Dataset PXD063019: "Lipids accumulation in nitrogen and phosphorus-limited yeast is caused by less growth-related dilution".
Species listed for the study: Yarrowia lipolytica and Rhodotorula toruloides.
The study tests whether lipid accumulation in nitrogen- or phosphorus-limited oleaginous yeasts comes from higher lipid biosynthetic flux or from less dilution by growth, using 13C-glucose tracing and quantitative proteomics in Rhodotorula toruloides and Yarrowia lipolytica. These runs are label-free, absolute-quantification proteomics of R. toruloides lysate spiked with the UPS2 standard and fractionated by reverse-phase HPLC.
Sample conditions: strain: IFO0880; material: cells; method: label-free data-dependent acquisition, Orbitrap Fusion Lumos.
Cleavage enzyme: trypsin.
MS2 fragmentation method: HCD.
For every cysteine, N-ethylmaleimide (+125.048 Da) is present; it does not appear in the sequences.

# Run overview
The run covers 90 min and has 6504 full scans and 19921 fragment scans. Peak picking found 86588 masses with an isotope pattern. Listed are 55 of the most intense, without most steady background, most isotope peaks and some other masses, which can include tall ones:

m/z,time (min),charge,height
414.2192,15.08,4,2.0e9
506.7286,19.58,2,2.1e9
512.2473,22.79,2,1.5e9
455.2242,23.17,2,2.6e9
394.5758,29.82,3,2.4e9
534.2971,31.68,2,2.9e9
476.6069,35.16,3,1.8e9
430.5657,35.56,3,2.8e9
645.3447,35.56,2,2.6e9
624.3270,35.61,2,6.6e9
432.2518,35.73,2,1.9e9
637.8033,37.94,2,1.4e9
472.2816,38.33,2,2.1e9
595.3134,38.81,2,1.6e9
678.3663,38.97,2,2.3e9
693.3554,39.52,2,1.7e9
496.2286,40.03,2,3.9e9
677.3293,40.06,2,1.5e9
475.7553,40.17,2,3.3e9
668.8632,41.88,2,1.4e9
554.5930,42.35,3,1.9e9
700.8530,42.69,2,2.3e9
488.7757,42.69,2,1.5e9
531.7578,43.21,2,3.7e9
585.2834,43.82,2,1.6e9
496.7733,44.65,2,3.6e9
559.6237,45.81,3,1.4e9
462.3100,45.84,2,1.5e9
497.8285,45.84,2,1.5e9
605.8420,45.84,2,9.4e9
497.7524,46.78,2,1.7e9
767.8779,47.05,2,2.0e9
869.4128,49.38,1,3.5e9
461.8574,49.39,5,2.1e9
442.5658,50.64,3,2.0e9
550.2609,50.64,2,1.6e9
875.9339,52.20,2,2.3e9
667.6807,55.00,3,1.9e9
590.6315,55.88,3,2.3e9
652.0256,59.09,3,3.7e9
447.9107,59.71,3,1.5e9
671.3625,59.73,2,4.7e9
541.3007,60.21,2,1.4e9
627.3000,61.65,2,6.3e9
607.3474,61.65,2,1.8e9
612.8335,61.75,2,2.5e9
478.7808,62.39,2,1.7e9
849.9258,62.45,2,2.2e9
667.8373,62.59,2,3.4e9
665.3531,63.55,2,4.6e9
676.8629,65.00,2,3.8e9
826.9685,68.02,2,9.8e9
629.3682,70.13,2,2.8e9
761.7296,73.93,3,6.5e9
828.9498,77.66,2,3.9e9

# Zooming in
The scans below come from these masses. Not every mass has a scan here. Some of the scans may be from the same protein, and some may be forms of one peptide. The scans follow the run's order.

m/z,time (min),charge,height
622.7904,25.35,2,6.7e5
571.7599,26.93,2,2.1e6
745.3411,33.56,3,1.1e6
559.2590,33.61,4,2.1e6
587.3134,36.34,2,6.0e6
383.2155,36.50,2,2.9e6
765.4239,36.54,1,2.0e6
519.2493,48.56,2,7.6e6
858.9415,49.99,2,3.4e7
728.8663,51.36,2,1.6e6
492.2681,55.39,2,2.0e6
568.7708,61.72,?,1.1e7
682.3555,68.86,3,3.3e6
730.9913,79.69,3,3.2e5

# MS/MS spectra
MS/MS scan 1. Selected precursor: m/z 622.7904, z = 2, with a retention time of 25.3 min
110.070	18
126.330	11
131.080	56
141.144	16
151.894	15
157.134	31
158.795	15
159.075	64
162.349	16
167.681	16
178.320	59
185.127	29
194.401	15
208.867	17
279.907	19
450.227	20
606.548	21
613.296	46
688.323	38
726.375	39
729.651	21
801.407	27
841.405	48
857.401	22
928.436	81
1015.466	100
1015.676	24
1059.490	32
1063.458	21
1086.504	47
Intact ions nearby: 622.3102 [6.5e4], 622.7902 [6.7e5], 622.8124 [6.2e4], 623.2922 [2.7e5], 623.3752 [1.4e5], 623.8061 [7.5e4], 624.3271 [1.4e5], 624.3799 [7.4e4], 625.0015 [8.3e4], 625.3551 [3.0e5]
Ranked matches:
1. SAASSDLYTSSR: 0.99
Assignments: {"450.227": "y(4)+", "613.296": "y(5)+ +Y", "726.375": "y(6)+ +L", "841.405": "y(7)+ +D", "928.436": "y(8)+ +S", "1015.466": "y(9)+ +S", "1086.504": "y(10)+ +A", "159.075": "b(2)+ +SA", "131.080": "a(2)+"}

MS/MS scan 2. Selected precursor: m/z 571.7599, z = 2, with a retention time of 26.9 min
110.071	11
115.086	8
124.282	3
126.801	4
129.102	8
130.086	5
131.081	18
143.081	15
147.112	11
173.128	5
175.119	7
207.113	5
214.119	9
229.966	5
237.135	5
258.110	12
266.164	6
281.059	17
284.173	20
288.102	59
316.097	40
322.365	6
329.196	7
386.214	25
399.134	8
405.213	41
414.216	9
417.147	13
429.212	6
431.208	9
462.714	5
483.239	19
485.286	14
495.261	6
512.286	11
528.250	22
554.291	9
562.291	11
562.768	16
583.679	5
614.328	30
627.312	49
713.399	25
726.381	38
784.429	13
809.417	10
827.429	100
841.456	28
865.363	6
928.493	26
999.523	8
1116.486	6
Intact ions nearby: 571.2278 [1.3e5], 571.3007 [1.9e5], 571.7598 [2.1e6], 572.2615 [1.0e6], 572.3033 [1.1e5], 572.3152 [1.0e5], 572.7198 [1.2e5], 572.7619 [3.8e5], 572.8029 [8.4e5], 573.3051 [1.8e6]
Ranked matches:
1. SCTVDEVHK: 0.99
Assignments: {"147.112": "y(1)+ +K", "284.173": "y(2)+ +H", "512.286": "y(4)+ +EV", "627.312": "y(5)+ +D", "726.381": "y(6)+ +V", "827.429": "y(7)+ +T", "414.216": "y(7)++", "528.250": "y(8)++ +C", "316.097": "b(2)+ +SC", "417.147": "b(3)+ +T", "129.102": "y(1)-H2O+", "130.086": "y(1)-NH3+", "266.164": "y(2)-H2O+", "495.261": "y(4)-NH3+", "809.417": "y(7)-H2O+", "405.213": "y(7)-H2O++", "399.134": "b(3)-H2O+", "288.102": "a(2)+", "237.135": "internal-VH", "110.071": "Imm-H"}

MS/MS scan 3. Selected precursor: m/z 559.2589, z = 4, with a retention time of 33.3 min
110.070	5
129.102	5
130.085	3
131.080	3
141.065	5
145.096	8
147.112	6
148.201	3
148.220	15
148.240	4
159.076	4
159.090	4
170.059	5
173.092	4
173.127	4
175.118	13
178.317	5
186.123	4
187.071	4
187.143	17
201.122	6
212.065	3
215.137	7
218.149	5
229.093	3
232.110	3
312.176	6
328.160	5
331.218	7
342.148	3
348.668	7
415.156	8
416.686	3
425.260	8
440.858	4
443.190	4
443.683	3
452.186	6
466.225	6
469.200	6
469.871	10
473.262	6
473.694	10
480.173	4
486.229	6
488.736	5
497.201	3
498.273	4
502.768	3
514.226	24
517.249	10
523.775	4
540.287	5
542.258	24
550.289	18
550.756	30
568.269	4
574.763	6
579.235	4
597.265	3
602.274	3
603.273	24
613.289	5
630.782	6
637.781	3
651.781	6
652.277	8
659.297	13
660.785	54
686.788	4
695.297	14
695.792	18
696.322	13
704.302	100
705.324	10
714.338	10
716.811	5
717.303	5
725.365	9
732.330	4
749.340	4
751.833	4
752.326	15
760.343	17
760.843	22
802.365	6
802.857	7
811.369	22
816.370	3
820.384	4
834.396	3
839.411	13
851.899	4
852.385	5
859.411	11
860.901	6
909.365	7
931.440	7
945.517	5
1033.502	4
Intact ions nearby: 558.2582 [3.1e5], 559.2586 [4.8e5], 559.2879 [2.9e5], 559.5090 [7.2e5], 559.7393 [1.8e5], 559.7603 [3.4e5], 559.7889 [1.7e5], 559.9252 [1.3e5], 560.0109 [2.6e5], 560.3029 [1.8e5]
Ranked matches:
1. ADNNVVTLSN[Deamidated]GDGHNGQDLHR: 0.99
Assignments: {"175.118": "y(1)+ +R", "312.176": "y(2)+ +H", "425.260": "y(3)+ +L", "540.287": "y(4)+ +D", "725.365": "y(6)+ +GQ", "839.411": "y(7)+ +N", "488.736": "y(8)++ +H", "1033.502": "y(9)+ +G", "517.249": "y(9)++", "574.763": "y(10)++ +D", "603.273": "y(11)++ +G", "660.785": "y(12)++ +N[Deamidated]", "440.858": "y(12)+++", "704.302": "y(13)++ +S", "469.871": "y(13)+++", "760.843": "y(14)++ +L", "811.369": "y(15)++ +T", "860.901": "y(16)++ +V", "187.071": "b(2)+ +AD", "415.156": "b(4)+ +NN", "514.226": "b(5)+ +V", "613.289": "b(6)+ +V", "714.338": "b(7)+ +T", "651.781": "y(12)-H2O++", "652.277": "y(12)-NH3++", "695.297": "y(13)-H2O++", "695.792": "y(13)-NH3++", "751.833": "y(14)-H2O++", "752.326": "y(14)-NH3++", "802.365": "y(15)-H2O++", "802.857": "y(15)-NH3++", "851.899": "y(16)-H2O++", "852.385": "y(16)-NH3++", "497.201": "b(5)-NH3+", "696.322": "b(7)-H2O+", "159.076": "a(2)+", "486.229": "a(5)+", "173.127": "internal-VT-CO", "187.143": "internal-TL-CO", "201.122": "internal-VT", "215.137": "internal-TL", "229.093": "internal-NN", "328.160": "internal-NNV", "443.190": "internal-DNNV", "110.070": "Imm-H"}

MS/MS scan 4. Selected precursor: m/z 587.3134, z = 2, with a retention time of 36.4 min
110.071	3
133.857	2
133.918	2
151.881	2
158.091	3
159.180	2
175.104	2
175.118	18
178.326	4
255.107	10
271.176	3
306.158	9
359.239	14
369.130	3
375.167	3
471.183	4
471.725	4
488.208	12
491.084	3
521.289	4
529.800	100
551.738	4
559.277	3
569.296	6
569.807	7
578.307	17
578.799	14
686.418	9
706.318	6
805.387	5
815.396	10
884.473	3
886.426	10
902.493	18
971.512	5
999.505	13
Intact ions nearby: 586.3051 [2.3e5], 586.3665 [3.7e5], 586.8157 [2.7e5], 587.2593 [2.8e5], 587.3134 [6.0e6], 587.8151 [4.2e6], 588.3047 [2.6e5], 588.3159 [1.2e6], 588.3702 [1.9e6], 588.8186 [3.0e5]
Ranked matches:
1. DRSEVVEALR: 0.95
Assignments: {"175.118": "y(1)+ +R", "359.239": "y(3)+ +AL", "686.418": "y(6)+ +VVE", "902.493": "y(8)+ +SE", "529.800": "y(9)++ +R", "488.208": "b(4)+", "886.426": "b(8)+", "999.505": "b(9)+ +L", "158.091": "y(1)-NH3+", "271.176": "y(2)-NH3+", "884.473": "y(8)-H2O+", "521.289": "y(9)-NH3++", "255.107": "b(2)-NH3+", "471.183": "b(4)-NH3+", "971.512": "a(9)+", "578.307": "precursor-H2O++", "578.799": "precursor-NH3++"}

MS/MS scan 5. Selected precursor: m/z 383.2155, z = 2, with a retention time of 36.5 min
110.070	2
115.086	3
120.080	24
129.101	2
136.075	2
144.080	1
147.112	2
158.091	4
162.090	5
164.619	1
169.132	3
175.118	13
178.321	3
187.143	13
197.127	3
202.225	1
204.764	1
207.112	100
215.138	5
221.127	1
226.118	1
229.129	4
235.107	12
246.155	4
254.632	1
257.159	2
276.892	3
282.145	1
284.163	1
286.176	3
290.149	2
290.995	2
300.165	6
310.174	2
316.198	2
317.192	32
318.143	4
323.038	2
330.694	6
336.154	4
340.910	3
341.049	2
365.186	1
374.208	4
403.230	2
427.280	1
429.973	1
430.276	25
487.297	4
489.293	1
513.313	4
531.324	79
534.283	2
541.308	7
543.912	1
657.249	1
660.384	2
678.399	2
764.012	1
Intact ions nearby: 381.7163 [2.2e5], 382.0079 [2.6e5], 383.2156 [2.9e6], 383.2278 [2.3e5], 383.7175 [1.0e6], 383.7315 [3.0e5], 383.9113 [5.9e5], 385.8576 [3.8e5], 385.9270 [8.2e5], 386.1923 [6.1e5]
Ranked matches:
1. SFTIAAR: 0.99
Assignments: {"175.118": "y(1)+ +R", "246.155": "y(2)+ +A", "317.192": "y(3)+ +A", "430.276": "y(4)+ +I", "531.324": "y(5)+ +T", "235.107": "b(2)+ +SF", "336.154": "b(3)+ +T", "158.091": "y(1)-NH3+", "229.129": "y(2)-NH3+", "300.165": "y(3)-NH3+", "513.313": "y(5)-H2O+", "257.159": "y(5)-H2O++", "660.384": "y(6)-H2O+", "330.694": "y(6)-H2O++", "318.143": "b(3)-H2O+", "207.112": "a(2)+", "374.208": "precursor-H2O++", "187.143": "internal-TI-CO", "197.127": "internal-TI-H2O", "215.138": "internal-TI", "286.176": "internal-TIA", "120.080": "Imm-F"}

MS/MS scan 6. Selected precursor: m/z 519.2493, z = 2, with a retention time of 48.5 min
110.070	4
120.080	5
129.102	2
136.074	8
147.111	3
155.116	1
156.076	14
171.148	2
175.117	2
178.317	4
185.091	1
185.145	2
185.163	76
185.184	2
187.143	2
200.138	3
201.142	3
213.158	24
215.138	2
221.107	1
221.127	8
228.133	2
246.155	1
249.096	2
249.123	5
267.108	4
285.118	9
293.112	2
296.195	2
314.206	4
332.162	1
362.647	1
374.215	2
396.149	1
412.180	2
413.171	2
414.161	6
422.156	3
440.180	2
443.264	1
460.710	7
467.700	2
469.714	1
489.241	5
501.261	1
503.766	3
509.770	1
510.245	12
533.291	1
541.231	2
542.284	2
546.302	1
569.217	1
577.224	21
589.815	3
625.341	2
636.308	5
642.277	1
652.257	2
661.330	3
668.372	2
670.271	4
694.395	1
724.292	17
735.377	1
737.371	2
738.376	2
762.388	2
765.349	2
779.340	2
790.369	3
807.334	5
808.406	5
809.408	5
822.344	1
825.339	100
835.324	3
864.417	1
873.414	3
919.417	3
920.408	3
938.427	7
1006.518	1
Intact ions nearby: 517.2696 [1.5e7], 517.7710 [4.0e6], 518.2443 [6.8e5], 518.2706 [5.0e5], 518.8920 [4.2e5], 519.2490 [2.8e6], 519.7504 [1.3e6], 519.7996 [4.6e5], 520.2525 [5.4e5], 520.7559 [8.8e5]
Ranked matches:
1. VITFYEEH: 0.99
Assignments: {"156.076": "y(1)+ +H", "285.118": "y(2)+ +E", "414.161": "y(3)+ +E", "577.224": "y(4)+ +Y", "724.292": "y(5)+ +F", "362.647": "y(5)++", "825.339": "y(6)+ +T", "413.171": "y(6)++", "938.427": "y(7)+ +I", "469.714": "y(7)++", "213.158": "b(2)+ +VI", "314.206": "b(3)+ +T", "267.108": "y(2)-H2O+", "396.149": "y(3)-H2O+", "807.334": "y(6)-H2O+", "920.408": "y(7)-H2O+", "460.710": "y(7)-H2O++", "296.195": "b(3)-H2O+", "443.264": "b(4)-H2O+", "735.377": "b(6)-H2O+", "864.417": "b(7)-H2O+", "185.163": "a(2)+", "510.245": "precursor-H2O++", "187.143": "internal-IT-CO", "215.138": "internal-IT", "221.127": "internal-TF-CO", "249.123": "internal-TF", "293.112": "internal-YE", "422.156": "internal-YEE", "440.180": "internal-FYE", "541.231": "internal-TFYE", "569.217": "internal-FYEE", "110.070": "Imm-H", "120.080": "Imm-F", "136.074": "Imm-Y"}

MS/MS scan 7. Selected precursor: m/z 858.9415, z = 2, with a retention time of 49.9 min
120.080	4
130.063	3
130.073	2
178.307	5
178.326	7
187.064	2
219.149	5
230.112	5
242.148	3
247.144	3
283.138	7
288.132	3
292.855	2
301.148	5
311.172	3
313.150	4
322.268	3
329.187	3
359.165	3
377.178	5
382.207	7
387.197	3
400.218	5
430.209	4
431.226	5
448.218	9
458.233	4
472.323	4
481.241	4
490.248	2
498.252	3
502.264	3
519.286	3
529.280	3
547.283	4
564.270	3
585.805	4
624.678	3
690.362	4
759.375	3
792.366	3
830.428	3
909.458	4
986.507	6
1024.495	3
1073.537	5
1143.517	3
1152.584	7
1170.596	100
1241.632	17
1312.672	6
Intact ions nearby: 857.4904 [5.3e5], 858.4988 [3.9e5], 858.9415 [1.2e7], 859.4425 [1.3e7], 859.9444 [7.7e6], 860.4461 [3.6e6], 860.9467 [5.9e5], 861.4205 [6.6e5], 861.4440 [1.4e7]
Ranked matches:
1. VFSAAAPSGAPATVEVDK: 0.90
Assignments: {"490.248": "y(4)+", "690.362": "y(6)+ +TV", "986.507": "y(10)+", "1073.537": "y(11)+ +S", "1170.596": "y(12)+ +P", "585.805": "y(12)++", "1241.632": "y(13)+ +A", "1312.672": "y(14)+ +A", "247.144": "b(2)+ +VF", "547.283": "b(6)+", "1152.584": "y(12)-H2O+", "387.197": "b(4)-H2O+", "458.233": "b(5)-H2O+", "529.280": "b(6)-H2O+", "219.149": "a(2)+", "519.286": "a(6)+", "230.112": "internal-SAA", "301.148": "internal-SAAA", "311.172": "internal-AAAP", "313.150": "internal-APSG", "377.178": "internal-FSAA", "481.241": "internal-PSGAPA", "498.252": "internal-PATVE", "120.080": "Imm-F"}

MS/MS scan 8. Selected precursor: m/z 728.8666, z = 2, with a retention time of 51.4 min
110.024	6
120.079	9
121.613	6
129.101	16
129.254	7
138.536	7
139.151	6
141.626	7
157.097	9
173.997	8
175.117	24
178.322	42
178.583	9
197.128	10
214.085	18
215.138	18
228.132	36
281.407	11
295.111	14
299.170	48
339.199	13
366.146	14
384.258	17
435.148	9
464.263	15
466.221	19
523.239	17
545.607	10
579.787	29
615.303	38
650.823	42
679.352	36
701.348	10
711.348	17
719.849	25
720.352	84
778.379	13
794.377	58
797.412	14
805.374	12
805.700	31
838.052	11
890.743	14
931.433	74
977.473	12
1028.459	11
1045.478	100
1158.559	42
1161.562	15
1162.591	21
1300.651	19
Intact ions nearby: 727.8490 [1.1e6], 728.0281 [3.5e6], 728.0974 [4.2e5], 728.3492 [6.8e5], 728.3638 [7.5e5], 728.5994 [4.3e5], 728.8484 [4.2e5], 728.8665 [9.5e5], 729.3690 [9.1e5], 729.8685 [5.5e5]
Ranked matches:
1. GVAALNHDSQFAAR: 0.99
Assignments: {"175.117": "y(1)+ +R", "464.263": "y(4)+ +FAA", "679.352": "y(6)+ +SQ", "794.377": "y(7)+ +D", "931.433": "y(8)+ +H", "466.221": "y(8)++", "1045.478": "y(9)+ +N", "523.239": "y(9)++", "1158.559": "y(10)+ +L", "579.787": "y(10)++", "615.303": "y(11)++ +A", "1300.651": "y(12)+ +A", "650.823": "y(12)++", "157.097": "b(2)+ +GV", "228.132": "b(3)+ +A", "299.170": "b(4)+ +A", "778.379": "b(8)+", "1028.459": "y(9)-NH3+", "129.101": "a(2)+", "719.849": "precursor-H2O++", "720.352": "precursor-NH3++", "120.079": "Imm-F"}

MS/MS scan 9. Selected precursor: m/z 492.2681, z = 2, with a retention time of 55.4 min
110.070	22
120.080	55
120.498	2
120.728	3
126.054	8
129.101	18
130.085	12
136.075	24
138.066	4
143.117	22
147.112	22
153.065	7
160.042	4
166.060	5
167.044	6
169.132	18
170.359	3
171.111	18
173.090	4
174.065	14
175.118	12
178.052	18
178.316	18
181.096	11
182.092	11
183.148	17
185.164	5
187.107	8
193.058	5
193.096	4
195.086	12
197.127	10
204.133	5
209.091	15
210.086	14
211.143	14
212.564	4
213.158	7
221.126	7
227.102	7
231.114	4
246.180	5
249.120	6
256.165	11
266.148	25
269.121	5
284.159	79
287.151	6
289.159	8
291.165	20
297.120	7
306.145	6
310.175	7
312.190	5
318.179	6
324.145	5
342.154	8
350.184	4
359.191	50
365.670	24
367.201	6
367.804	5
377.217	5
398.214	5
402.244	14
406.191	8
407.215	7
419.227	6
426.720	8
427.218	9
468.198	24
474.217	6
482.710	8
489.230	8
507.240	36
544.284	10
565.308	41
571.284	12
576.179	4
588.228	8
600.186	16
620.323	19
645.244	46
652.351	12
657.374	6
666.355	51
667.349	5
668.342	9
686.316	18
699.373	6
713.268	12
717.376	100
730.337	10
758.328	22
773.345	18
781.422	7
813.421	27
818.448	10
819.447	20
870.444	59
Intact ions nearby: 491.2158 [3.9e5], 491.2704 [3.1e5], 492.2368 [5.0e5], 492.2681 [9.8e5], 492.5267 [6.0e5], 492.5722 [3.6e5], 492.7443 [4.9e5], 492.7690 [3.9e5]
Ranked matches:
1. LGFTYLNR: 0.99
Assignments: {"175.118": "y(1)+ +R", "289.159": "y(2)+ +N", "402.244": "y(3)+ +L", "565.308": "y(4)+ +Y", "666.355": "y(5)+ +T", "813.421": "y(6)+ +F", "407.215": "y(6)++", "870.444": "y(7)+ +G", "171.111": "b(2)+ +LG", "318.179": "b(3)+ +F", "419.227": "b(4)+ +T", "398.214": "y(6)-H2O++", "426.720": "y(7)-H2O++", "427.218": "y(7)-NH3++", "143.117": "a(2)+", "306.145": "internal-GFT", "120.080": "Imm-F", "136.075": "Imm-Y"}

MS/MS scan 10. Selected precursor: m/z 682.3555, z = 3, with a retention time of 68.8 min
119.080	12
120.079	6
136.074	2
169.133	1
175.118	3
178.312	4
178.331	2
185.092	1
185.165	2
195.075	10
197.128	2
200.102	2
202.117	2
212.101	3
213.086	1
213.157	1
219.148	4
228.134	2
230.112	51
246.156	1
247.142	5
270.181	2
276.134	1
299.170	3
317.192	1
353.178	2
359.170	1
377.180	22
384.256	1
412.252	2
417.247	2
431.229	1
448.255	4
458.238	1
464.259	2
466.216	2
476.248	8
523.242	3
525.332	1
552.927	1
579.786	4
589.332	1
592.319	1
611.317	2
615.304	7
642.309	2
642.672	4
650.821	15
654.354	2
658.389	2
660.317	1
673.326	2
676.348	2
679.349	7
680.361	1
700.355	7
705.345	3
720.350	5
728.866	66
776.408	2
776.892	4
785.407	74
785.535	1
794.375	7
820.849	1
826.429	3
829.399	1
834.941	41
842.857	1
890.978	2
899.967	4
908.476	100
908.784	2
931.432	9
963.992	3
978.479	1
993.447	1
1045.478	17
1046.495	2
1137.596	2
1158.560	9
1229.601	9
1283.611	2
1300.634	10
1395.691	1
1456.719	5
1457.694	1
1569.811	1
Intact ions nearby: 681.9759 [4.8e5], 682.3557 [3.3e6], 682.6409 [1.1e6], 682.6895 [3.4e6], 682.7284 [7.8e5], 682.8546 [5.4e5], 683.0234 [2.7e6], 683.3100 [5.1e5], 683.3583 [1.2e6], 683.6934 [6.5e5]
Against scan 8, this peptide measures about 588.33 Da heavier. Shared peaks include scan 8's y(8)+, y(9)+, y(9)++, y(10)+, y(10)++, y(11)++, y(12)+ and y(12)++.
Ranked matches:
1. TQFVIGVAALNHDSQFAAR: 0.99
Assignments: {"175.118": "y(1)+ +R", "246.156": "y(2)+ +A", "317.192": "y(3)+ +A", "464.259": "y(4)+ +F", "592.319": "y(5)+ +Q", "679.349": "y(6)+ +S", "794.375": "y(7)+ +D", "931.432": "y(8)+ +H", "1045.478": "y(9)+ +N", "523.242": "y(9)++", "1158.560": "y(10)+ +L", "579.786": "y(10)++", "1229.601": "y(11)+ +A", "615.304": "y(11)++", "1300.634": "y(12)+ +A", "650.821": "y(12)++", "700.355": "y(13)++ +V", "1456.719": "y(14)+ +G", "728.866": "y(14)++", "1569.811": "y(15)+ +I", "785.407": "y(15)++", "834.941": "y(16)++ +V", "908.476": "y(17)++ +F", "230.112": "b(2)+ +TQ", "377.180": "b(3)+ +F", "476.248": "b(4)+ +V", "589.332": "b(5)+ +I", "1283.611": "y(12)-NH3+", "642.309": "y(12)-NH3++", "720.350": "y(14)-NH3++", "776.408": "y(15)-H2O++", "776.892": "y(15)-NH3++", "826.429": "y(16)-NH3++", "899.967": "y(17)-NH3++", "963.992": "y(18)-NH3++", "212.101": "b(2)-H2O+", "213.086": "b(2)-NH3+", "359.170": "b(3)-H2O+", "458.238": "b(4)-H2O+", "202.117": "a(2)+", "448.255": "a(4)+", "676.348": "precursor-H2O+++", "185.165": "internal-VI-CO", "213.157": "internal-VI", "219.148": "internal-FV-CO", "228.134": "internal-LN", "247.142": "internal-FV", "270.181": "internal-VIG", "276.134": "internal-QF", "299.170": "internal-ALN", "417.247": "internal-FVIG", "120.079": "Imm-F"}

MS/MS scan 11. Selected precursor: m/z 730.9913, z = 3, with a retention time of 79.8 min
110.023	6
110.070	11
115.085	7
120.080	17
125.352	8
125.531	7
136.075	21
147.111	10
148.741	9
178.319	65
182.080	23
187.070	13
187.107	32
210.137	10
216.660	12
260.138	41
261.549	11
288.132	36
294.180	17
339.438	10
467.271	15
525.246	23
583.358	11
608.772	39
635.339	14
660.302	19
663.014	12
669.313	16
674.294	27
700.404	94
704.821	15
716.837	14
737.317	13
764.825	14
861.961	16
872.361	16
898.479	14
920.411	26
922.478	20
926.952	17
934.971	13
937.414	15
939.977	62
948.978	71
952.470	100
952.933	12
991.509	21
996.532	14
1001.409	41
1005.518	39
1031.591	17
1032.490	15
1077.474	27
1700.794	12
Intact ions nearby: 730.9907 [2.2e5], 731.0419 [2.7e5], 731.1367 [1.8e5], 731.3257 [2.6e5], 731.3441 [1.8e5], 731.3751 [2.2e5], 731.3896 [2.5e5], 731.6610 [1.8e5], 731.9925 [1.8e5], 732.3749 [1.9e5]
Ranked matches:
1. TWFLDHNYIEAM[Oxidation]NDMFK: 0.50
2. TWFLDHNYIEAMNDM[Oxidation]FK: 0.40
Same sequence; the site is what is uncertain.
Assignments for the first candidate: {"147.111": "y(1)+ +K", "294.180": "y(2)+ +F", "872.361": "y(7)+", "1001.409": "y(8)+ +E", "764.825": "y(12)++", "288.132": "b(2)+ +TW", "1077.474": "b(8)+", "660.302": "b(10)++ +IE", "260.138": "a(2)+", "110.070": "Imm-H", "120.080": "Imm-F", "136.075": "Imm-Y"}

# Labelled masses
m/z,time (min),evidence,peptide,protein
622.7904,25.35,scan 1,SAASSDLYTSSR,RHTO0S09e00342g1_1 (A0A061B2I6)
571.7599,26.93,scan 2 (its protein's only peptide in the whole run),SCTVDEVHK,RHTO0S10e06326g1_1 (A0A061BDY5) (rests on one peptide)
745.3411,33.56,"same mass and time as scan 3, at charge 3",ADNNVVTLSN[Deamidated]GDGHNGQDLHR,RHTO0S09e00342g1_1 (A0A061B2I6)
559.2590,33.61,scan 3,ADNNVVTLSN[Deamidated]GDGHNGQDLHR,RHTO0S09e00342g1_1 (A0A061B2I6)
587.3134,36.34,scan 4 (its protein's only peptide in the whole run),DRSEVVEALR,shikimate kinase (A0A2T0ACC0) (rests on one peptide)
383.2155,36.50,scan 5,SFTIAAR,Citrate synthase (A0A061BRH6)
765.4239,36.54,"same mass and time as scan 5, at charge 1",SFTIAAR,Citrate synthase (A0A061BRH6)
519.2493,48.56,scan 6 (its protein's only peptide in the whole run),VITFYEEH,BY PROTMAP: gi|472580654|gb|EMS18438.1| Chromo domain containing protein [Rhodosporidium toruloides NP11] gi|647397141|emb|CDR39941.1| RHTO0S04e12310g1_1 [Rhodosporidium toruloides] (A0A0K3CIL0) (rests on one peptide)
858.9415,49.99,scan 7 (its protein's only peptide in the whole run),VFSAAAPSGAPATVEVDK,allantoinase (A0A061BJB2) (rests on one peptide)
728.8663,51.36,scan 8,GVAALNHDSQFAAR,Citrate synthase (A0A061BRH6)
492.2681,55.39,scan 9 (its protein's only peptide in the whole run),LGFTYLNR,F-box domain-containing protein (A0A0K3CM81) (rests on one peptide)
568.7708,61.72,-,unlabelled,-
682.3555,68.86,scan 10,TQFVIGVAALNHDSQFAAR,Citrate synthase (A0A061BRH6)
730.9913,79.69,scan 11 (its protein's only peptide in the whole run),TWFLDHNYIEAM[Oxidation]NDMFK (site uncertain),RHTO0S26e00892g1_1 (A0A061BHF4) (rests on one peptide)

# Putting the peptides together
- Scans 1 and 3: 2 peptides of RHTO0S09e00342g1_1 (RHTO0S_09e00342g, A0A061B2I6). These scans cover residues 16-36 and 338-349 of its 545 residues.
- Scans 5, 8 and 10: 3 peptides of Citrate synthase (RHTO0S_29e00408g, A0A061BRH6). These scans cover residues 157-175 and 200-206 of its 457 residues.